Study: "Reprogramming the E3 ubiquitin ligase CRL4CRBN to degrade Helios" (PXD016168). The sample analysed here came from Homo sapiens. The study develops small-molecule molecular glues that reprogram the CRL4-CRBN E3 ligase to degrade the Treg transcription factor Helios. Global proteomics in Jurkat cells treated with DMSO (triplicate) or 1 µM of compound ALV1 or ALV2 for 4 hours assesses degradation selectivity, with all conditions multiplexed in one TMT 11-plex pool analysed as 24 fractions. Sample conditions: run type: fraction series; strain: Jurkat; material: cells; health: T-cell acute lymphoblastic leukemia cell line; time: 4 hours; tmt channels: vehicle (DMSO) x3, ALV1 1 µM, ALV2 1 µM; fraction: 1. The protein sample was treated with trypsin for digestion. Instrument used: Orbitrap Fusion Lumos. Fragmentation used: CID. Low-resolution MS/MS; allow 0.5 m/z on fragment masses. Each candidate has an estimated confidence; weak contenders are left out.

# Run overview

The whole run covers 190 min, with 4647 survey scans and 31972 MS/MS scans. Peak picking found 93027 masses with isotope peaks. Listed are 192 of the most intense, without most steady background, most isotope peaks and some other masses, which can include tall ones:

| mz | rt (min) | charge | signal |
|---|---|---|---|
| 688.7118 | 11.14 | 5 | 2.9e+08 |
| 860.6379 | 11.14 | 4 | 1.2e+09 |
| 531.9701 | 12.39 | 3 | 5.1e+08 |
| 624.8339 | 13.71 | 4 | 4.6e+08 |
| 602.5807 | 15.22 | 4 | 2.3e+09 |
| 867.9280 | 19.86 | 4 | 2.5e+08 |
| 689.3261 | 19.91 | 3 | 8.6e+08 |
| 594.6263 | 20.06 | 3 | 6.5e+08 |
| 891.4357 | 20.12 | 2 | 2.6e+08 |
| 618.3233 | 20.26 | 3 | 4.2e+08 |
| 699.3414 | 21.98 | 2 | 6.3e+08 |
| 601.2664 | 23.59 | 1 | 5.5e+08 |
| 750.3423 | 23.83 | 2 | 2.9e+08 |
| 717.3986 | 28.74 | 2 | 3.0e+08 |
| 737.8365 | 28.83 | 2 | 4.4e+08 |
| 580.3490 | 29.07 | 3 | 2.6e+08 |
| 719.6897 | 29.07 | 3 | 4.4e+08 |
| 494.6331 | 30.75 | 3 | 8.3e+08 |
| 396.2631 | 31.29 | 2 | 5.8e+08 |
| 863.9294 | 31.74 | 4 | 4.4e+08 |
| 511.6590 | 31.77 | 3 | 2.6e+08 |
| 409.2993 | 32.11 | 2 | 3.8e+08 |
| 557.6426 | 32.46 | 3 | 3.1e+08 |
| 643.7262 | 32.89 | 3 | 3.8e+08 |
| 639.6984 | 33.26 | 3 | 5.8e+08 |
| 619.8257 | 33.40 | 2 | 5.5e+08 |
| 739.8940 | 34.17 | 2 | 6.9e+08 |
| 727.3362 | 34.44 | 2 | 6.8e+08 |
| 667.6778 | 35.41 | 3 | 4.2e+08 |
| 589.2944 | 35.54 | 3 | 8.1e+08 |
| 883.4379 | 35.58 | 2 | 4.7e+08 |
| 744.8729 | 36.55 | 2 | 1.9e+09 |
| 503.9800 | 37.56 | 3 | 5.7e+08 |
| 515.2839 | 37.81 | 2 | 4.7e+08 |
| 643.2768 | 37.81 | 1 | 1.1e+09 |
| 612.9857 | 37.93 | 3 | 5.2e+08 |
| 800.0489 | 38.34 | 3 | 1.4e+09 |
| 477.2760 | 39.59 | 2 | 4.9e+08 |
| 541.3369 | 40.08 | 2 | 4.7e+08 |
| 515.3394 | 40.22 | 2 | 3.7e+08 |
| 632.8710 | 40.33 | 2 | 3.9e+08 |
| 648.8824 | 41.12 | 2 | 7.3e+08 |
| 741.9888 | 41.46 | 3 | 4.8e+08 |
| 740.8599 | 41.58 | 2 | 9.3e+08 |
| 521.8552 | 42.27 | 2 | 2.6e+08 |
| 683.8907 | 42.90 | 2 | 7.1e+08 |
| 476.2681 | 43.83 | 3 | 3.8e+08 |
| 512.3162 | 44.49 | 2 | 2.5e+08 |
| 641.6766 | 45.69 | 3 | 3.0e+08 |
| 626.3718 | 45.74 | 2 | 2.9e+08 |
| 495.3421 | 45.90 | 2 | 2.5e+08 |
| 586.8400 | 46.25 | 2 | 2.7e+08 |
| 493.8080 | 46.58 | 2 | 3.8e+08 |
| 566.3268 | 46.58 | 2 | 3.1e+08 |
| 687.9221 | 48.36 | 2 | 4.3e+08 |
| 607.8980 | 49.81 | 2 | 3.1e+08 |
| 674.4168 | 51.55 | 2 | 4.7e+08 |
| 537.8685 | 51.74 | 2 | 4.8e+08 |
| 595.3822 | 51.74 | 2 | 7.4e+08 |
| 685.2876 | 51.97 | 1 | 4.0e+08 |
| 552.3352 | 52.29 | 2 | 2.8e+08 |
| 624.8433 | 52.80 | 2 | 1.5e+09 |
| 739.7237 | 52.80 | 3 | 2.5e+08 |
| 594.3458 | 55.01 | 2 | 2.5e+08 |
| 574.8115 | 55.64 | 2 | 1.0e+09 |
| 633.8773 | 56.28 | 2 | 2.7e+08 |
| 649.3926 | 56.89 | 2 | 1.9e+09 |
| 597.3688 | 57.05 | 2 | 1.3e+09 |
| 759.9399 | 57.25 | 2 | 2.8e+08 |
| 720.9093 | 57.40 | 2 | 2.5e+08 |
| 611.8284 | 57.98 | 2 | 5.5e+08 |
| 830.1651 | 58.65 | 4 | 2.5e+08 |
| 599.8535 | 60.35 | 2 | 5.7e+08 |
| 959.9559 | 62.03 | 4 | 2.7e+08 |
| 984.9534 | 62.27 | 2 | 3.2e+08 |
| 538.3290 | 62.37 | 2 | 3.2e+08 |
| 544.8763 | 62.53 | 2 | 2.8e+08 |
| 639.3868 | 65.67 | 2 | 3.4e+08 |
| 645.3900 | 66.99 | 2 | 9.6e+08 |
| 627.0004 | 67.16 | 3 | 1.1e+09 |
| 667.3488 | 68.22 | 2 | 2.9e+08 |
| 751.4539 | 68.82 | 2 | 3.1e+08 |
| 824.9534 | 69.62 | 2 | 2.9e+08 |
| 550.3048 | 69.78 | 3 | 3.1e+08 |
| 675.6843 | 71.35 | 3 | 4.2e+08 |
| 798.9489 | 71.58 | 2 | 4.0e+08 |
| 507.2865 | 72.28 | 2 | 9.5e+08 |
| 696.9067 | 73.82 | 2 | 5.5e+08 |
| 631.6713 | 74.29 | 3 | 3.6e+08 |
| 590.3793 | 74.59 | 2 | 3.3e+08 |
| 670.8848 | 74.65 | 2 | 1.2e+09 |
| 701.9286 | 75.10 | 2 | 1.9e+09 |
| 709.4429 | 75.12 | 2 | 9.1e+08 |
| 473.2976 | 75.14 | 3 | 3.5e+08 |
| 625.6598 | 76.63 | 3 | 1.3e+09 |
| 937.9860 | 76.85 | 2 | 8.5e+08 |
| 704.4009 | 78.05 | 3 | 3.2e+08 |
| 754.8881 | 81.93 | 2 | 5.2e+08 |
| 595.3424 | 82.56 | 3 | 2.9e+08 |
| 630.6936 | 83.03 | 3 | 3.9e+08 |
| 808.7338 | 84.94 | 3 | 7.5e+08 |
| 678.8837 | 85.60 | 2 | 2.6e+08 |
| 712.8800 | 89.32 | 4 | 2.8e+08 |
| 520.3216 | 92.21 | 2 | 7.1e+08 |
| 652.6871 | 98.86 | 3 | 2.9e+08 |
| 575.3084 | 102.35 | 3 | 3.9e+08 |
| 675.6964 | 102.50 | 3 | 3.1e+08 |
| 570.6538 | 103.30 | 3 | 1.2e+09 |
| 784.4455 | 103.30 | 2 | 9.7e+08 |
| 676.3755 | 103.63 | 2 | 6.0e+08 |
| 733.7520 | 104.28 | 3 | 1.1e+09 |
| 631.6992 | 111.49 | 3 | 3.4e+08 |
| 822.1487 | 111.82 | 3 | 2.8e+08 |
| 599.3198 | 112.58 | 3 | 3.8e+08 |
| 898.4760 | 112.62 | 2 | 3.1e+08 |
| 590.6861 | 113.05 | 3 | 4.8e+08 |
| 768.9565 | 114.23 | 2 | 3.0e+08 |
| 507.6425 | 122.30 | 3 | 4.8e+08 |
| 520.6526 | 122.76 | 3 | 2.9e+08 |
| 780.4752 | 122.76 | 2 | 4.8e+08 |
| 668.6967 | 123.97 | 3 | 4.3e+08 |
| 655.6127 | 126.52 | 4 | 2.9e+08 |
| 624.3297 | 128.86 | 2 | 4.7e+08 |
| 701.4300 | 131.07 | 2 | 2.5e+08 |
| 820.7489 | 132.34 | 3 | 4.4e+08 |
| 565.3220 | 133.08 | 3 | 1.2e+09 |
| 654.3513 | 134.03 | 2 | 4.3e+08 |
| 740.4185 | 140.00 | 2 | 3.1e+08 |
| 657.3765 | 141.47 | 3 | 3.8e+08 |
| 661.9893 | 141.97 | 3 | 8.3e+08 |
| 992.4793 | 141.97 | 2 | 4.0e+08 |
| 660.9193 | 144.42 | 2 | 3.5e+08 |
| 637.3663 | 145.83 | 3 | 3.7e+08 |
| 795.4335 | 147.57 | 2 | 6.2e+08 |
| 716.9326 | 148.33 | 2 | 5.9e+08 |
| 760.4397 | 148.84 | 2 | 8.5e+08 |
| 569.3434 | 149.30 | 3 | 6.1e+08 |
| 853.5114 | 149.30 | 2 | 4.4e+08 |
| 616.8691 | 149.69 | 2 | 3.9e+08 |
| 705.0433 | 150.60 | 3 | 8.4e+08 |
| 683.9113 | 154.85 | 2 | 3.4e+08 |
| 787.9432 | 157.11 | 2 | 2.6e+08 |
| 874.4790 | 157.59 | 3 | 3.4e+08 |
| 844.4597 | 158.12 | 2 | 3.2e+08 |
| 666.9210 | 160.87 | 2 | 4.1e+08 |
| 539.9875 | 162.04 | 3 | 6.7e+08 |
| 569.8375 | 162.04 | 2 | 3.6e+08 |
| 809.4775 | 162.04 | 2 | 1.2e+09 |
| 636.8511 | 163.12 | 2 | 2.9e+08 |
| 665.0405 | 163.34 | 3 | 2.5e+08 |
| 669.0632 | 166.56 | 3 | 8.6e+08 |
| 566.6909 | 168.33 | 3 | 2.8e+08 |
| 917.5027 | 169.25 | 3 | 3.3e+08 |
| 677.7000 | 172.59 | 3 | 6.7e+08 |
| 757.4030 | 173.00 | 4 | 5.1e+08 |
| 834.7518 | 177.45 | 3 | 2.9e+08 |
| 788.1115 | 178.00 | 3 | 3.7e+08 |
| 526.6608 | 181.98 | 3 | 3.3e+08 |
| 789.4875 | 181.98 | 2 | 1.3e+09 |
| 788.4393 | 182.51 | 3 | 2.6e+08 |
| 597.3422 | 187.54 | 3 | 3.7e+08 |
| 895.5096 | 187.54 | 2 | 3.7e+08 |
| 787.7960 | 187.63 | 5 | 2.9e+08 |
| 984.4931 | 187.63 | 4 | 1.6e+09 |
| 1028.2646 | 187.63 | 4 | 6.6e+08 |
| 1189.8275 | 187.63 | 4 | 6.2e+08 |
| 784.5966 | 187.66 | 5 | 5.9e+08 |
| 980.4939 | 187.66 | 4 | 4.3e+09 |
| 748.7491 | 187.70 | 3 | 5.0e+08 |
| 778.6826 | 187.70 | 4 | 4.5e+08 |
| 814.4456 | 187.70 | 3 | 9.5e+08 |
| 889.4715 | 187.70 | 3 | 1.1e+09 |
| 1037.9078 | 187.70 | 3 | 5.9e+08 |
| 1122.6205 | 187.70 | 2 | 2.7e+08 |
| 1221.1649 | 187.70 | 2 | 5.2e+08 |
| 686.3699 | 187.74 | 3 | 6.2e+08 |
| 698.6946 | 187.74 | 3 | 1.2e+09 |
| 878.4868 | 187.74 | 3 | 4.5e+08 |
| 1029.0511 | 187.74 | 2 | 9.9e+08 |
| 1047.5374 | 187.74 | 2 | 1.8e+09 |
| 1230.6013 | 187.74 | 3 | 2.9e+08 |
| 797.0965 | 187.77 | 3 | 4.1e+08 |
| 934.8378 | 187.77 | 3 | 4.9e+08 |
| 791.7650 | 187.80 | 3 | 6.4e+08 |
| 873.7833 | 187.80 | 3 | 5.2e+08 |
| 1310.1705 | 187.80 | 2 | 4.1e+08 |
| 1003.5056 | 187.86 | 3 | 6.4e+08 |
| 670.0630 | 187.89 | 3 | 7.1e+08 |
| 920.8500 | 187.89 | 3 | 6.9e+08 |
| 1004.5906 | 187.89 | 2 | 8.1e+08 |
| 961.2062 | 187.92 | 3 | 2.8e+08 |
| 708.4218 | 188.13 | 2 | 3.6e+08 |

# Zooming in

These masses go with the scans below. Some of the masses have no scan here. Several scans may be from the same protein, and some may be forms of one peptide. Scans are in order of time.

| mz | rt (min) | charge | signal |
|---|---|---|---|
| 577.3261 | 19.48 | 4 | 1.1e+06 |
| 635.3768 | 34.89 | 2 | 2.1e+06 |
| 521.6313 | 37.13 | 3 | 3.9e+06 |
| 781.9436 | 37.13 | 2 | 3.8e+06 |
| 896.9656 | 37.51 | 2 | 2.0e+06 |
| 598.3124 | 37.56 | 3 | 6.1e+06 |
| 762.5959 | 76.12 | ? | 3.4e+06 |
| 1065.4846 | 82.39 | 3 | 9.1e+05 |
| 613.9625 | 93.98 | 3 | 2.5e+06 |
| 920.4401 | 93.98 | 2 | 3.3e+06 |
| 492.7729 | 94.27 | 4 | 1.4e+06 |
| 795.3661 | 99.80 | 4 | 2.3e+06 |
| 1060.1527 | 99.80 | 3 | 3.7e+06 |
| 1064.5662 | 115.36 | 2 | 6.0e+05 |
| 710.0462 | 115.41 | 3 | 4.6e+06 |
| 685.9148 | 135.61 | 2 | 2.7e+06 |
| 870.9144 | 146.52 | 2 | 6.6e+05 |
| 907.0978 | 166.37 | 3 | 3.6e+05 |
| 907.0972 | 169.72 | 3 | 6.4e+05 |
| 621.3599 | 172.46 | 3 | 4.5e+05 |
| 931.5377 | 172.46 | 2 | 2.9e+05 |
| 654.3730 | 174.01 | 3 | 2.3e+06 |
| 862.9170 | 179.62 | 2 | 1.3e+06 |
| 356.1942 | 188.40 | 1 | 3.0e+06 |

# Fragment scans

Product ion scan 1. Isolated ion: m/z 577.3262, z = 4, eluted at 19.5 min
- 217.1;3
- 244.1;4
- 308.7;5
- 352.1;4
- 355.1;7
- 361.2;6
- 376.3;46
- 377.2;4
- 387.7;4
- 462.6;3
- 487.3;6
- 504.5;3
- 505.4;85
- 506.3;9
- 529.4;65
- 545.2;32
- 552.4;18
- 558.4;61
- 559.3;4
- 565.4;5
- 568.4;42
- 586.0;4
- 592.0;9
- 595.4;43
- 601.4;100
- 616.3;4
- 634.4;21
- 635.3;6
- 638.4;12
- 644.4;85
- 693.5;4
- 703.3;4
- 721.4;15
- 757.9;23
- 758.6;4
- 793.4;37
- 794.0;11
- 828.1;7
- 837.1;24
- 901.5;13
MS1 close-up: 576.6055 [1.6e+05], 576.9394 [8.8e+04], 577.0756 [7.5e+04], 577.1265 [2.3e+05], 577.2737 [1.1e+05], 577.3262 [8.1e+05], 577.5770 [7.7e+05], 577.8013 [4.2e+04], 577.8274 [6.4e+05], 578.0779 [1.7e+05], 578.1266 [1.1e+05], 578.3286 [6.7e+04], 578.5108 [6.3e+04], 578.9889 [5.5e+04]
Peptide call: (+229.16)-RK(+229.16)EPSEISEASEEK(+229.16)
Certainty: confident, 99%
Runners-up: none found
Assigned peaks:
m/z 601.4: b12+++
m/z 505.4: y2+
m/z 644.4: b13+++
m/z 558.4: b11+++
m/z 376.3: y1+
m/z 793.4: b10++
m/z 837.1: b11++
m/z 757.9: b9++
m/z 634.4: y3+
m/z 552.4: y8-H2O++ or b11-H2O+++
m/z 721.4: y4+
m/z 901.5: b12++
m/z 506.3: y2+ isotope
m/z 828.1: b11-H2O++
m/z 635.3: y3+ isotope
m/z 361.2: y4++
m/z 487.3: y2-H2O+
m/z 616.3: y3-H2O+
m/z 703.3: y4-H2O+
m/z 693.5: b8++
m/z 377.2: y1+ isotope

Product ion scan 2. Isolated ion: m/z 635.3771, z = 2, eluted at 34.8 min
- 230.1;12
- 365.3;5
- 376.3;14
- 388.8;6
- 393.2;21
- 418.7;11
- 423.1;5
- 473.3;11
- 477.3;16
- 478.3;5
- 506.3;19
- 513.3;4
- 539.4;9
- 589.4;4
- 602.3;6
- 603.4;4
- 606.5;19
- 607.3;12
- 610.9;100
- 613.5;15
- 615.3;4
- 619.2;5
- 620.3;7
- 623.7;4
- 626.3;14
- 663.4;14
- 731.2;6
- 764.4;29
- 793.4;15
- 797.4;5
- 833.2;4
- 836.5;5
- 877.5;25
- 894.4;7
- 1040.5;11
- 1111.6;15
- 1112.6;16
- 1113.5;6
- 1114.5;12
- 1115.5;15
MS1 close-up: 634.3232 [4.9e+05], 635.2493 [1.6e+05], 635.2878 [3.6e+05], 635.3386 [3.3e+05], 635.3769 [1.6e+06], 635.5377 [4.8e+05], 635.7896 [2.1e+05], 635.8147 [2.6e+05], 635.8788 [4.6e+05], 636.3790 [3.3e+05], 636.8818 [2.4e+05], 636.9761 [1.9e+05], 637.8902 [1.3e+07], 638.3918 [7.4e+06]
Peptide call: (+229.16)-YITGETK(+229.16)
Certainty: confident, 99%
Runners-up: none found
Assigned peaks:
m/z 764.4: y5+
m/z 877.5: y6+
m/z 393.2: b1+
m/z 506.3: b2+
m/z 606.5: y3+
m/z 477.3: y2+
m/z 793.4: b5+
m/z 663.4: y4+
m/z 626.3: prec-H2O++
m/z 376.3: y1+
m/z 607.3: b3+
m/z 894.4: b6+
m/z 365.3: a1+

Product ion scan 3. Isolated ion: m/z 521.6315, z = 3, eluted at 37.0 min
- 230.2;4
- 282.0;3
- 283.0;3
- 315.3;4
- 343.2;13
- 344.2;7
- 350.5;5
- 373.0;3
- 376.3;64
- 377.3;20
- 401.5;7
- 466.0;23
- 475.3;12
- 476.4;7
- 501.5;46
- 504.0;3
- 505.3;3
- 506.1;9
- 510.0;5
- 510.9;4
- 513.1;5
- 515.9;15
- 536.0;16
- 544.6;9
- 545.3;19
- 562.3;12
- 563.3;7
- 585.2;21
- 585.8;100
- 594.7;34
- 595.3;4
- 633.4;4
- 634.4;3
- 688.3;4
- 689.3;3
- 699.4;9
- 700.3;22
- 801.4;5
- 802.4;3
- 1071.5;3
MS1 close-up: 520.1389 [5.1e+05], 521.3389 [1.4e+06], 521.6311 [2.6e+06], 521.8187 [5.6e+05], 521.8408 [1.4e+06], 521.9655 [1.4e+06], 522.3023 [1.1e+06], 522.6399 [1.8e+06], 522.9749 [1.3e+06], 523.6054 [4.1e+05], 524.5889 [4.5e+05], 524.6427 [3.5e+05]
Peptide call: (+229.16)-ENSGAIEASVK(+229.16)
Certainty: confident, 99%
Runners-up: none found
Assigned peaks:
m/z 585.8: b10-H2O++
m/z 376.3: y1+
m/z 501.5: b8++
m/z 594.7: b10++
m/z 466.0: b7++
m/z 377.3: y1+ isotope
m/z 545.3: y3-NH3+ or b9++
m/z 536.0: b9-H2O++
m/z 515.9: prec-H2O+++
m/z 475.3: y2+
m/z 562.3: y3+
m/z 401.5: b6++
m/z 801.4: b6+
m/z 633.4: y4+
m/z 688.3: b5+

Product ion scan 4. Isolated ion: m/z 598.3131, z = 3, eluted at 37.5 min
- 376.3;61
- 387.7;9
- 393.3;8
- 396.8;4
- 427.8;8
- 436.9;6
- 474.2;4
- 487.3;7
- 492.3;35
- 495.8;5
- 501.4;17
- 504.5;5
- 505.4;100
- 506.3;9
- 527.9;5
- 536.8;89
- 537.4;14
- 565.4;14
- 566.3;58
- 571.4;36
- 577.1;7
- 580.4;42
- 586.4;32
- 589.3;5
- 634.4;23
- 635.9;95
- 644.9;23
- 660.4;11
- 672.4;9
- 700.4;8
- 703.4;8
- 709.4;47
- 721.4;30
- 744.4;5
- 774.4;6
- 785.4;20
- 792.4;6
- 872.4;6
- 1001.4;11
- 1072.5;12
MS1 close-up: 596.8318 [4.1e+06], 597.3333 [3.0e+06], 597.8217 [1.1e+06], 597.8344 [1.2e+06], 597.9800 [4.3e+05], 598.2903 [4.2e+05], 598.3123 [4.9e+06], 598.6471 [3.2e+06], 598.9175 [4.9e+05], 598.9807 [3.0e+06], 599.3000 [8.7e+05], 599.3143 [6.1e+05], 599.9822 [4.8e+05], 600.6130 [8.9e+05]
Relative to scan 1, the neutral mass is about 513.36 Da lighter. Shared peaks include that scan's y1+, y2+, y3+ and y4+. Moved by the same mass, divided by the ion's charge: scan 1's b8++ to 436.9 (b6++ here), b9++ to 501.4 (b7++ here), b10++ to 536.8 (b8++ here), b11++ to 580.4 (b9++ here), b12++ to 644.9 (b10++ here).
Peptide call: (+229.16)-EPSEISEASEEK(+229.16)
Certainty: confident, 99%
Runners-up: none found
Assigned peaks:
m/z 505.4: y2+
m/z 635.9: b10-H2O++
m/z 536.8: b8++
m/z 376.3: y1+
m/z 709.4: b11++
m/z 580.4: b9++
m/z 571.4: b9-H2O++
m/z 492.3: b7-H2O++
m/z 721.4: y4+
m/z 634.4: y3+
m/z 644.9: b10++
m/z 785.4: b5+
m/z 501.4: b7++
m/z 1072.5: b8+
m/z 1001.4: b7+
m/z 660.4: y10-H2O++
m/z 506.3: y2+ isotope
m/z 672.4: b4+
m/z 700.4: b11-H2O++
m/z 703.4: y4-H2O+
m/z 427.8: b6-H2O++
m/z 487.3: y2-H2O+
m/z 792.4: y5+
m/z 872.4: b6+
m/z 436.9: b6++
m/z 774.4: y5-H2O+
m/z 495.8: y7-H2O++
m/z 527.9: b8-H2O++
m/z 396.8: y5++

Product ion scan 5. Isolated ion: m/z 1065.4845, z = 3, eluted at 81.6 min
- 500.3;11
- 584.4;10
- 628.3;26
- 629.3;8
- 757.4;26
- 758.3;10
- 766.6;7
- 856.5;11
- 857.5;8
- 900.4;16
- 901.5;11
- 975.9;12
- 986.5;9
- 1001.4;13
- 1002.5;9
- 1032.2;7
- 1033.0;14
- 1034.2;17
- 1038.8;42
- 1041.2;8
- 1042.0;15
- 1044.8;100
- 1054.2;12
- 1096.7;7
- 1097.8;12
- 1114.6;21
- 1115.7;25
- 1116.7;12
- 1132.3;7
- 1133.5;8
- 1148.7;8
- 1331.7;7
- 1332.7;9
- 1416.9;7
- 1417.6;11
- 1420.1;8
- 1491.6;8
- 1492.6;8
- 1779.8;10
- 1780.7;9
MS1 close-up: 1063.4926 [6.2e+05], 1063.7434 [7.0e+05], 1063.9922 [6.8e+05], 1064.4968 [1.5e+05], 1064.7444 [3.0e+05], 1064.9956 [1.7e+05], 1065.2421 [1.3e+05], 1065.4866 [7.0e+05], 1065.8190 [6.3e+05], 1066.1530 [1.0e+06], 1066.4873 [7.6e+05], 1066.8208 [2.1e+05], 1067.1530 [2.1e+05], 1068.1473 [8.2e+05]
Peptide call: (+229.16)-QILNSDTIGC(+57.02)C(+57.02)GDDNGLM(+15.99)EVEGAHTSR
Certainty: confident, 99%
Runners-up: none found
Assigned peaks:
m/z 757.4: y7+
m/z 628.3: y6+
m/z 1114.6: b8+
m/z 900.4: b6+
m/z 1001.4: b7+
m/z 975.9: b16++
m/z 1097.8: y20++
m/z 856.5: y8+
m/z 901.5: b6+ isotope
m/z 500.3: y4+
m/z 758.3: y7+ isotope
m/z 584.4: b3+
m/z 1002.5: b7+ isotope
m/z 629.3: y6+ isotope
m/z 1041.2: y19++
m/z 1491.6: b11+
m/z 1492.6: b11+ isotope
m/z 857.5: y8+ isotope
m/z 766.6: y14++
m/z 1331.7: b10+
m/z 1416.9: b24++

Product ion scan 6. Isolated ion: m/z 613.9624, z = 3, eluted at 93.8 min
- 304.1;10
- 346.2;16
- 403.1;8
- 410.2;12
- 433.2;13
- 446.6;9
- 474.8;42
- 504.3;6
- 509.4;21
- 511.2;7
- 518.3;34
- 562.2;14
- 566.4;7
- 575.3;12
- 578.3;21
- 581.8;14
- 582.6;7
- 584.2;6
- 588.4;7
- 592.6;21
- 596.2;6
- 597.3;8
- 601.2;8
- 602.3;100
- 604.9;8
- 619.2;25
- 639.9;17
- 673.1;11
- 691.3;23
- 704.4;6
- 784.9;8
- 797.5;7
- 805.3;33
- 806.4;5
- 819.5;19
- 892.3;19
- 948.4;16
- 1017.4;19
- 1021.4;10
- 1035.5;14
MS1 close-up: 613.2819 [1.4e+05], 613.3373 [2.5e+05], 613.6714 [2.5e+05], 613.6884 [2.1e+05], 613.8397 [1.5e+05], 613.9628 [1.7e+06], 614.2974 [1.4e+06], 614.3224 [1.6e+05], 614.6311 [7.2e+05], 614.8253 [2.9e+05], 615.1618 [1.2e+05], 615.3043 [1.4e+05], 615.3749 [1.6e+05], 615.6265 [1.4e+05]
Peptide call: (+229.16)-NSFLQESWGEEER
Certainty: confident, 99%
Runners-up: none found
Assigned peaks:
m/z 602.3: b8-H2O++
m/z 474.8: b6++
m/z 518.3: b7++
m/z 805.3: y6+
m/z 619.2: y5+
m/z 691.3: b4+
m/z 509.4: b7-H2O++
m/z 578.3: b3+
m/z 892.3: y7+
m/z 819.5: b5+
m/z 639.9: b9++
m/z 948.4: b6+
m/z 1035.5: b7+
m/z 562.2: y4+
m/z 433.2: y3+
m/z 410.2: b5++
m/z 575.3: y9++
m/z 304.1: y2+
m/z 1021.4: y8+
m/z 446.6: y7++
m/z 601.2: y5-H2O+
m/z 511.2: y8++
m/z 566.4: y9-H2O++
m/z 704.4: b10++
m/z 806.4: y6+ isotope

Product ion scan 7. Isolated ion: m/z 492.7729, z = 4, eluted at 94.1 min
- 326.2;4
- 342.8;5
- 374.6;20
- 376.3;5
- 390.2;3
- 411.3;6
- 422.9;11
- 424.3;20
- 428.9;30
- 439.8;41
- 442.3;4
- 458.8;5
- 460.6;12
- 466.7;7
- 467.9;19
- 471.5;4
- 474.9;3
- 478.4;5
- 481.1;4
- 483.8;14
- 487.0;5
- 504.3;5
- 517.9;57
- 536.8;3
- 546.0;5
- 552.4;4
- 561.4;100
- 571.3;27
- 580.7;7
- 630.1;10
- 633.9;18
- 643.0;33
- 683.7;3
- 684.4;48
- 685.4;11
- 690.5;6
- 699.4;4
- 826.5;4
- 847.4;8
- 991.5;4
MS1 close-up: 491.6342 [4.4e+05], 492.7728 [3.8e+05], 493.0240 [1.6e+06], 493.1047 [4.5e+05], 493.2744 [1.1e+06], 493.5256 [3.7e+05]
Peptide call: (+229.16)-VLELYSGVGGMHHALR
Certainty: confident, 99%
Runners-up: none found
Assigned peaks:
m/z 561.4: y11++
m/z 517.9: y10++
m/z 684.4: b4+
m/z 439.8: y8++
m/z 643.0: y12++
m/z 428.9: y12+++
m/z 571.3: b3+
m/z 374.6: y11+++
m/z 424.3: b2-H2O+ or b5++
m/z 467.9: b6++
m/z 633.9: y12-H2O++
m/z 685.4: b4+ isotope
m/z 847.4: b5+
m/z 411.3: y7++
m/z 478.4: y4-H2O+
m/z 546.0: b8++
m/z 442.3: b2+
m/z 699.4: y13++
m/z 991.5: b7+
m/z 536.8: b8-H2O++

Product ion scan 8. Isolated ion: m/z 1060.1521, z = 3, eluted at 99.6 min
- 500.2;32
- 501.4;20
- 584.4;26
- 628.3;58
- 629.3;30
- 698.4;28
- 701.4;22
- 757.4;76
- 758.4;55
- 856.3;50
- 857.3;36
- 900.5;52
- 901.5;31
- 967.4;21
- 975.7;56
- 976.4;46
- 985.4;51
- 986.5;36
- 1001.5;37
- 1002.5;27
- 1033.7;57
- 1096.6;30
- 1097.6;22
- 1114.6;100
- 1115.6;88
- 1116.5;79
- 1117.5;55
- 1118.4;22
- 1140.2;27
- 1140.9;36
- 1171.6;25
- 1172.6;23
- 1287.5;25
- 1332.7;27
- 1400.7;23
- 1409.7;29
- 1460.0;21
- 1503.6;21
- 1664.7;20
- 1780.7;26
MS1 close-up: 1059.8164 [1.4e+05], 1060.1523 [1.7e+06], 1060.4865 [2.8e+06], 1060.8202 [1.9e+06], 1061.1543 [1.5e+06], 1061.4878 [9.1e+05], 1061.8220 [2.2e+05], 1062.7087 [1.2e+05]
Against scan 5, this peptide measures about 16.00 Da lighter. The peaks in common include scan 5's b6+, b7+, b8+, b16++, y4+, y6+, y7+ and y8+.
Peptide call: (+229.16)-QILNSDTIGC(+57.02)C(+57.02)GDDNGLMEVEGAHTSR
Certainty: confident, 99%
Runners-up: none found
Assigned peaks:
m/z 1114.6: b8+
m/z 1115.6: b8+ isotope
m/z 1116.5: y10+
m/z 757.4: y7+
m/z 628.3: y6+
m/z 975.7: b16++
m/z 1117.5: y10+ isotope
m/z 900.5: b6+
m/z 985.4: y9+
m/z 856.3: y8+
m/z 1001.5: b7+
m/z 986.5: y9+ isotope
m/z 500.2: y4+
m/z 901.5: b6+ isotope
m/z 629.3: y6+ isotope
m/z 1096.6: b8-H2O+
m/z 698.4: b4+
m/z 1002.5: b7+ isotope
m/z 1140.2: y21++
m/z 584.4: b3+
m/z 1171.6: b9+
m/z 1400.7: y13+
m/z 967.4: y9-H2O+

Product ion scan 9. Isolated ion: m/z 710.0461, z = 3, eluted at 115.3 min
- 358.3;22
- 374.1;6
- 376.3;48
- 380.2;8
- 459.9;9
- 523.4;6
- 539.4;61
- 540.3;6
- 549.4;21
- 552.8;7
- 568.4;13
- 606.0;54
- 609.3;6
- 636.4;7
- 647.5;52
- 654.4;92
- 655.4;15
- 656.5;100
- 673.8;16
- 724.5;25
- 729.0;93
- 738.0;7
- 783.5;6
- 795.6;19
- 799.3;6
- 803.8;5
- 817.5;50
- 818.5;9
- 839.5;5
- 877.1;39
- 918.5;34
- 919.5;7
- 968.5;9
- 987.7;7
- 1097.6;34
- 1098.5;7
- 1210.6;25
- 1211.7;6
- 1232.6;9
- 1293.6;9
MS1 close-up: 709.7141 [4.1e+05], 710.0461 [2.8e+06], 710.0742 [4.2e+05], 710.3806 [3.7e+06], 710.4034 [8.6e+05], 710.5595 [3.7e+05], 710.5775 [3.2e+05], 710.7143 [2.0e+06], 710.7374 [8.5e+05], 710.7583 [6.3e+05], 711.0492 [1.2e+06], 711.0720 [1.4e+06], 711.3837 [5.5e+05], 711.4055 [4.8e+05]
Peptide call: (+229.16)-QPIGVDEEITYDYK(+229.16)
Certainty: confident, 99%
Runners-up: none found
Assigned peaks:
m/z 656.5: b10++
m/z 729.0: b11-H2O++
m/z 654.4: y3+
m/z 539.4: y2+
m/z 606.0: b9++
m/z 647.5: b10-H2O++
m/z 817.5: y4+
m/z 376.3: y1+
m/z 877.1: b13++
m/z 1097.6: b8+
m/z 918.5: y5+
m/z 724.5: b5+
m/z 1210.6: b9+
m/z 358.3: b1+ or y1-H2O+
m/z 549.4: b8++
m/z 795.6: b12++
m/z 655.4: y3+ isotope
m/z 568.4: b3+
m/z 818.5: y4+ isotope
m/z 968.5: b7+
m/z 459.9: y5++
m/z 738.0: b11++
m/z 919.5: y5+ isotope
m/z 1098.5: b8+ isotope
m/z 540.3: y2+ isotope
m/z 1211.7: b9+ isotope
m/z 799.3: y4-H2O+
m/z 839.5: b6+

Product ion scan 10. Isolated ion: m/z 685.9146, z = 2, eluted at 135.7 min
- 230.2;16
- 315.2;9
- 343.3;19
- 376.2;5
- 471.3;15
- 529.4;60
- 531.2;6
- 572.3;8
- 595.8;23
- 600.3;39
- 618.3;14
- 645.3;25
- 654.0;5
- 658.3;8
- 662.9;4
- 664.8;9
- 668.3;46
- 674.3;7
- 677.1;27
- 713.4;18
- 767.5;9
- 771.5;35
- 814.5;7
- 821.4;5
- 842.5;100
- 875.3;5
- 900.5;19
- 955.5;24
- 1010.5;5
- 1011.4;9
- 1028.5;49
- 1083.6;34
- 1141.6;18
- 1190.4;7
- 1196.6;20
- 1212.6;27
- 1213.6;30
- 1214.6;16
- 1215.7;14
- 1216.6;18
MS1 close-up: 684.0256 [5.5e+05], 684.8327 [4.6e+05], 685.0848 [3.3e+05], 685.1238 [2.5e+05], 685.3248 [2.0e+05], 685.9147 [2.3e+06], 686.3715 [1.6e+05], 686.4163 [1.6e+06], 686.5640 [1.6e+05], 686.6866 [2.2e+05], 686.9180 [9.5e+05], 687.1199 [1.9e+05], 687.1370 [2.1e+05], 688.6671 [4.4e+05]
Peptide call: (+229.16)-LQELELQLR
Certainty: confident, 99%
Runners-up: none found
Assigned peaks:
m/z 842.5: b5+
m/z 529.4: y4+
m/z 1028.5: y8+
m/z 600.3: b3+
m/z 771.5: y6+
m/z 1083.6: b7+
m/z 677.1: prec-H2O++
m/z 955.5: b6+
m/z 1196.6: b8+
m/z 900.5: y7+
m/z 343.3: b1+
m/z 713.4: b4+
m/z 471.3: b2+
m/z 315.2: a1+
m/z 658.3: y5+
m/z 572.3: a3+
m/z 814.5: a5+
m/z 1010.5: y8-H2O+

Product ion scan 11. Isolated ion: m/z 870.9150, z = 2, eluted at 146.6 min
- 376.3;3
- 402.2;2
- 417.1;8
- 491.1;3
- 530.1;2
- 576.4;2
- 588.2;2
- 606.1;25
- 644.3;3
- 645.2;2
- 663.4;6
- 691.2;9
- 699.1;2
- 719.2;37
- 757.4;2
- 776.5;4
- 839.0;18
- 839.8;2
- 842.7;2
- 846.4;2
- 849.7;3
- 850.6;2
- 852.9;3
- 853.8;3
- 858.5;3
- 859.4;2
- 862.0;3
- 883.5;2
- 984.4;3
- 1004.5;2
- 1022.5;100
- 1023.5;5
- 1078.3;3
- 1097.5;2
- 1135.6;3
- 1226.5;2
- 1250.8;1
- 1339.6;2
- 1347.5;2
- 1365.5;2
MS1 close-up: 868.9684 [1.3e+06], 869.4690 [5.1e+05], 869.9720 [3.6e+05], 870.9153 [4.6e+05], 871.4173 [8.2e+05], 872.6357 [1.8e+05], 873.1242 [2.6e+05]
Peptide call: (+42.01)-M(+15.99)DGEDIPDFSSLK(+229.16)
Certainty: confident, 99%
Runners-up: none found
Assigned peaks:
m/z 1022.5: y7+
m/z 719.2: b6+
m/z 606.1: b5+
m/z 691.2: a6+
m/z 663.4: y4+
m/z 1023.5: y7+ isotope
m/z 776.5: y12++
m/z 1078.3: b9+
m/z 376.3: y1+
m/z 862.0: prec-H2O++
m/z 491.1: b4+
m/z 1135.6: y8+
m/z 1365.5: b12+
m/z 1004.5: y7-H2O+
m/z 1347.5: b12-H2O+
m/z 588.2: b5-H2O+
m/z 576.4: y3+

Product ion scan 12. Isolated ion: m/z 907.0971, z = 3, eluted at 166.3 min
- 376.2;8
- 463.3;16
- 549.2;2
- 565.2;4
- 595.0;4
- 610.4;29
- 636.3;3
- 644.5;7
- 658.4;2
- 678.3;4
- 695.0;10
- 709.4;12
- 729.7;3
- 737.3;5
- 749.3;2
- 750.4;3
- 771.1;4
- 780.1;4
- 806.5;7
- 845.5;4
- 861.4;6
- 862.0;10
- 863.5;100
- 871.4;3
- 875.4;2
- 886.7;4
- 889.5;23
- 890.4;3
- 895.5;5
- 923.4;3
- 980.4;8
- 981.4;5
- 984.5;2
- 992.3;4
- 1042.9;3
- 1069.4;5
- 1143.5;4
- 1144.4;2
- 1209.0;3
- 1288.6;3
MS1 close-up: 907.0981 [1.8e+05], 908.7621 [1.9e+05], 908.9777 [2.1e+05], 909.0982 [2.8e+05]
Peptide call: (+229.16)-LVTS(+27.99)PC(+57.02)C(+57.02)IVTSTYGWTANM(+15.99)ER
Certainty: doubtful, 25%
Runners-up: (+229.16)-LVT(+27.99)SPC(+57.02)C(+57.02)IVTSTYGWTANM(+15.99)ER [doubtful, 10%]
The doubt is over which residue is modified.
Assigned peaks under the best match:
m/z 695.0: b10++
m/z 980.4: y8+
m/z 861.4: b13-H2O++
m/z 981.4: y8+ isotope
m/z 737.3: y6+
m/z 1143.5: y9+
m/z 565.2: y4+
m/z 636.3: y5+
m/z 923.4: y7+
m/z 1144.4: y9+ isotope
m/z 658.4: b4+

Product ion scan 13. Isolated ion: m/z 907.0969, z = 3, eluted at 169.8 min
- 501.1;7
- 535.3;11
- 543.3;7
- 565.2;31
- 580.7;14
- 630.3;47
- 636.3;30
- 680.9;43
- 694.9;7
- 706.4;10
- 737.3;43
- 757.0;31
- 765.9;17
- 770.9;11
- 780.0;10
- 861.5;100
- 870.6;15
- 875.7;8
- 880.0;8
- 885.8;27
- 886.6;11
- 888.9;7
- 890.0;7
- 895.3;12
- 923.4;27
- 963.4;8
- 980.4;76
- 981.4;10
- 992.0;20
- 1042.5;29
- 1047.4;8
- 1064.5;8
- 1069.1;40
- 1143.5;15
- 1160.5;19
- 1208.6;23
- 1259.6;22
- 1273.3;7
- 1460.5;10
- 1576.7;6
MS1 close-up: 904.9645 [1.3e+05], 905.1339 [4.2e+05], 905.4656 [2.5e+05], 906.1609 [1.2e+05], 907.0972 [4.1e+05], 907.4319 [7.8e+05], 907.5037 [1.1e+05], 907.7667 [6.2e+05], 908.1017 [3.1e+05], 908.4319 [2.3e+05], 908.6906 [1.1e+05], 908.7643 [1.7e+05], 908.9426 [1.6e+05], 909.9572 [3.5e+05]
Peptide call: (+229.16)-LVTSPC(+57.02)C(+57.02)IVTS(+27.99)TYGWTANM(+15.99)ER
Certainty: tentative, 50%
Runners-up: (+229.16)-LVTSPC(+57.02)C(+57.02)IVTST(+27.99)YGWTANM(+15.99)ER [doubtful, 25%]; (+229.16)-LVTSPC(+57.02)C(+57.02)IVT(+27.99)STYGWTANM(+15.99)ER [doubtful, 15%]
The doubt is over which residue is modified.
Assigned peaks under the best match:
m/z 861.5: b13-H2O++
m/z 980.4: y8+
m/z 630.3: b4+
m/z 737.3: y6+
m/z 680.9: b10++
m/z 1069.1: b17-H2O++
m/z 565.2: y4+
m/z 636.3: y5+
m/z 1042.5: b16++
m/z 923.4: y7+
m/z 1208.6: b19++
m/z 1259.6: b9+
m/z 992.0: b15++
m/z 1160.5: b8+
m/z 1143.5: y9+
m/z 870.6: b13++
m/z 780.0: b12-H2O++
m/z 1460.5: y12+
m/z 981.4: y8+ isotope
m/z 963.4: y8-NH3+
m/z 1047.4: b7+
m/z 1273.3: b20++
m/z 890.0: b14-H2O++
m/z 543.3: b3+
m/z 1576.7: b12+

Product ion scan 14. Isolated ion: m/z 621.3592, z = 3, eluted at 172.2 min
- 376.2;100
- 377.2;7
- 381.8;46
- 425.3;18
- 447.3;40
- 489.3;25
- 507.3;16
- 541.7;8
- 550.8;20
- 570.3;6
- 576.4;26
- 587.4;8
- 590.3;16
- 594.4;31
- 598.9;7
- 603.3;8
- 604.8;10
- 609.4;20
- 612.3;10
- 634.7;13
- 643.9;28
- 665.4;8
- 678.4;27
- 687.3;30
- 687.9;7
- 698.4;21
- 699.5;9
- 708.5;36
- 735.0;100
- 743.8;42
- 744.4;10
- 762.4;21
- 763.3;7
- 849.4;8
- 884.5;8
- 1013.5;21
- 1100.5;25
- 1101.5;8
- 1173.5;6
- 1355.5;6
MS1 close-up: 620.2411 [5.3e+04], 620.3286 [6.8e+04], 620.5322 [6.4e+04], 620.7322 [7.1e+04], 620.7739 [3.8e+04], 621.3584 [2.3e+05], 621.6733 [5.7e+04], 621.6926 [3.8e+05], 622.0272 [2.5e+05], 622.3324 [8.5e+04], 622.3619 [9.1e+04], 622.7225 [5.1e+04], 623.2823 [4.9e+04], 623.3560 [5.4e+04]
Peptide call: (+229.16)-NILQWESPAFAK(+229.16)
Certainty: confident, 99%
Runners-up: none found
Assigned peaks:
m/z 735.0: b11-H2O++
m/z 376.2: y1+
m/z 381.8: y5++
m/z 743.8: b11++
m/z 447.3: y2+
m/z 708.5: b10++
m/z 594.4: y3+
m/z 576.4: y3-H2O+
m/z 1100.5: b7+
m/z 1013.5: b6+
m/z 698.4: b4+
m/z 762.4: y5+
m/z 550.8: b7++
m/z 425.3: y6++
m/z 590.3: b8-H2O++
m/z 507.3: b6++
m/z 634.7: b9++
m/z 699.5: b4+ isotope
m/z 849.4: y6+
m/z 541.7: b7-H2O++
m/z 665.4: y4+
m/z 1101.5: b7+ isotope
m/z 884.5: b5+
m/z 763.3: y5+ isotope
m/z 377.2: y1+ isotope
m/z 570.3: b3+

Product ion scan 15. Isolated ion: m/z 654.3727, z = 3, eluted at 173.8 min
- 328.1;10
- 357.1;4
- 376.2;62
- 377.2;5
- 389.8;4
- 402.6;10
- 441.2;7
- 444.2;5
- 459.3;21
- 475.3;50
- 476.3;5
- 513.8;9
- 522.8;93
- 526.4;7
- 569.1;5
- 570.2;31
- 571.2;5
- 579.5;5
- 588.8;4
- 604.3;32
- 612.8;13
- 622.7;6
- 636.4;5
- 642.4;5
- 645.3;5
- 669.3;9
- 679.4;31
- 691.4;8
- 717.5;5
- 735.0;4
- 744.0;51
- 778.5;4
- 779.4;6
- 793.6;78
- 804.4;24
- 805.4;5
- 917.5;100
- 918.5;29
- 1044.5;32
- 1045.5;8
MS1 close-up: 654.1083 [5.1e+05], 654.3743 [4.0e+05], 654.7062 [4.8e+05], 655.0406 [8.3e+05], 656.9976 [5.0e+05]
Peptide call: (+229.16)-TISC(+57.02)LLPDDLEVK(+229.16)
Certainty: confident, 99%
Runners-up: none found
Assigned peaks:
m/z 917.5: b6+
m/z 522.8: y7++
m/z 793.6: b12++
m/z 376.2: y1+
m/z 744.0: b11++
m/z 475.3: y2+
m/z 1044.5: y7+
m/z 604.3: y3+
m/z 679.4: b10++
m/z 918.5: b6+ isotope
m/z 804.4: b5+
m/z 459.3: b6++
m/z 402.6: b5++
m/z 513.8: y7-H2O++
m/z 1045.5: y7+ isotope
m/z 691.4: b4+
m/z 622.7: b9++
m/z 579.5: y8++
m/z 476.3: y2+ isotope
m/z 717.5: y4+
m/z 444.2: b2+
m/z 377.2: y1+ isotope
m/z 805.4: b5+ isotope
m/z 735.0: b11-H2O++

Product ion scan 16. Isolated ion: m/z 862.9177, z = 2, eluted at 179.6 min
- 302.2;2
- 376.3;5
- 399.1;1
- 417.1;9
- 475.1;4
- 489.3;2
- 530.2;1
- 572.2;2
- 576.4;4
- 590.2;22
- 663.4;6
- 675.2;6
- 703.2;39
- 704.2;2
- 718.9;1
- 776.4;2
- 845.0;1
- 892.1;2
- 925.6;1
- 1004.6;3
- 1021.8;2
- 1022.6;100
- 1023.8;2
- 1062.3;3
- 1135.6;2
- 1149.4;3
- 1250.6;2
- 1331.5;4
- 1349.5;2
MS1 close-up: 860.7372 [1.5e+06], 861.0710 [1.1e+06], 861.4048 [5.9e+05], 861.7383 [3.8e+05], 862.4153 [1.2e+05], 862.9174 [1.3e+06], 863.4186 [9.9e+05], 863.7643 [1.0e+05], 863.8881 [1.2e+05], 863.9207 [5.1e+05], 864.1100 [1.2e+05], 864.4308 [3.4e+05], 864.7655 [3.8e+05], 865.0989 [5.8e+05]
Compared with scan 11, this peptide measures about 15.99 Da lighter. Recurring here: scan 11's y1+, y3+, y4+, y7+, y8+ and y12++. Moved by the same mass: that scan's b4+ to 475.1, b5+ to 590.2, b6+ to 703.2, b9+ to 1062.3, b12+ to 1349.5.
Peptide call: (+42.01)-MDGEDIPDFSSLK(+229.16)
Certainty: confident, 99%
Runners-up: none found
Assigned peaks:
m/z 1022.6: y7+
m/z 703.2: b6+
m/z 590.2: b5+
m/z 663.4: y4+
m/z 675.2: a6+
m/z 376.3: y1+
m/z 576.4: y3+
m/z 1331.5: b12-H2O+
m/z 475.1: b4+
m/z 1062.3: b9+
m/z 1149.4: b10+
m/z 1004.6: y7-H2O+
m/z 1023.8: y7+ isotope
m/z 776.4: y12++
m/z 1349.5: b12+
m/z 1250.6: y9+
m/z 704.2: b6+ isotope
m/z 1135.6: y8+
m/z 489.3: y2+
m/z 572.2: b5-H2O+

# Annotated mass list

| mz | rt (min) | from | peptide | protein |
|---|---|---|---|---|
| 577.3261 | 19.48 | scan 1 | (+229.16)-RK(+229.16)EPSEISEASEEK(+229.16) | SETD1A |
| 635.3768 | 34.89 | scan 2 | (+229.16)-YITGETK(+229.16) | HSP90AA1 (or a close relative) |
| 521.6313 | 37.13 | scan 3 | (+229.16)-ENSGAIEASVK(+229.16) | VIRMA |
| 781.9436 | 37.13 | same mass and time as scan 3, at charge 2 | (+229.16)-ENSGAIEASVK(+229.16) | VIRMA |
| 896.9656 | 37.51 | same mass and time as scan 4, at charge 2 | (+229.16)-EPSEISEASEEK(+229.16) | SETD1A |
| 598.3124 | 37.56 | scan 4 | (+229.16)-EPSEISEASEEK(+229.16) | SETD1A |
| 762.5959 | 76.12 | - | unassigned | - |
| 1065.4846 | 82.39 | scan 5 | (+229.16)-QILNSDTIGC(+57.02)C(+57.02)GDDNGLM(+15.99)EVEGAHTSR | VIRMA |
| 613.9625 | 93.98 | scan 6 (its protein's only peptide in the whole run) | (+229.16)-NSFLQESWGEEER | LGALS8 (rests on one peptide) |
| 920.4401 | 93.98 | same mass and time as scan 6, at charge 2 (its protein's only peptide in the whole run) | (+229.16)-NSFLQESWGEEER | LGALS8 (rests on one peptide) |
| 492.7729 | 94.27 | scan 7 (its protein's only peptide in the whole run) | (+229.16)-VLELYSGVGGMHHALR | TRDMT1 (rests on one peptide) |
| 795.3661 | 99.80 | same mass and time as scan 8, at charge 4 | (+229.16)-QILNSDTIGC(+57.02)C(+57.02)GDDNGLMEVEGAHTSR | VIRMA |
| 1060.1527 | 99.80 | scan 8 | (+229.16)-QILNSDTIGC(+57.02)C(+57.02)GDDNGLMEVEGAHTSR | VIRMA |
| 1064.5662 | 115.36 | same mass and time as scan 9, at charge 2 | (+229.16)-QPIGVDEEITYDYK(+229.16) | SETD1A |
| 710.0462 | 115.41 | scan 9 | (+229.16)-QPIGVDEEITYDYK(+229.16) | SETD1A |
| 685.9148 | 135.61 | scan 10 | (+229.16)-LQELELQLR | ZNF292 |
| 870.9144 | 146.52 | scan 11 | (+42.01)-M(+15.99)DGEDIPDFSSLK(+229.16) | NDEL1 |
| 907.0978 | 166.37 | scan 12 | (+229.16)-LVTS(+27.99)PC(+57.02)C(+57.02)IVTSTYGWTANM(+15.99)ER (only a guess) | HSP90AA1, if the peptide is right |
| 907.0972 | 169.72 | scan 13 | (+229.16)-LVTSPC(+57.02)C(+57.02)IVTS(+27.99)TYGWTANM(+15.99)ER (site uncertain) | HSP90AA1 |
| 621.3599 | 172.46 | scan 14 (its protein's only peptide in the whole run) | (+229.16)-NILQWESPAFAK(+229.16) | IL10RB (rests on one peptide) |
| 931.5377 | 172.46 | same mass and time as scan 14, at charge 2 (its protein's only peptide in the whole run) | (+229.16)-NILQWESPAFAK(+229.16) | IL10RB (rests on one peptide) |
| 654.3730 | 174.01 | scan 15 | (+229.16)-TISC(+57.02)LLPDDLEVK(+229.16) | ZNF292 |
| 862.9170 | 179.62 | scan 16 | (+42.01)-MDGEDIPDFSSLK(+229.16) | NDEL1 |
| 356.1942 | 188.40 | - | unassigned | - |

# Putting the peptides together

- Scans 1, 4 and 9: 3 peptides of Histone-lysine N-methyltransferase SETD1A (SETD1A, O15047). These scans cover residues 897-910 and 1672-1685 of its 1707 residues.
- Scans 2 and 13: 2 peptides of Heat shock protein HSP 90-alpha (HSP90AA1, P07900). These scans cover residues 493-499 and 592-612 of its 732 residues. 1 of the peptides could also come from a close relative. Scan 12 may belong here too.
- Scans 3, 5 and 8: 2 peptides of Protein virilizer homolog (VIRMA, Q69YN4). These scans cover residues 374-384 and 1403-1429 of its 1812 residues.
- Scans 10 and 15: 2 peptides of Zinc finger protein 292 (ZNF292, O60281). These scans cover residues 29-37 and 374-386 of its 2723 residues.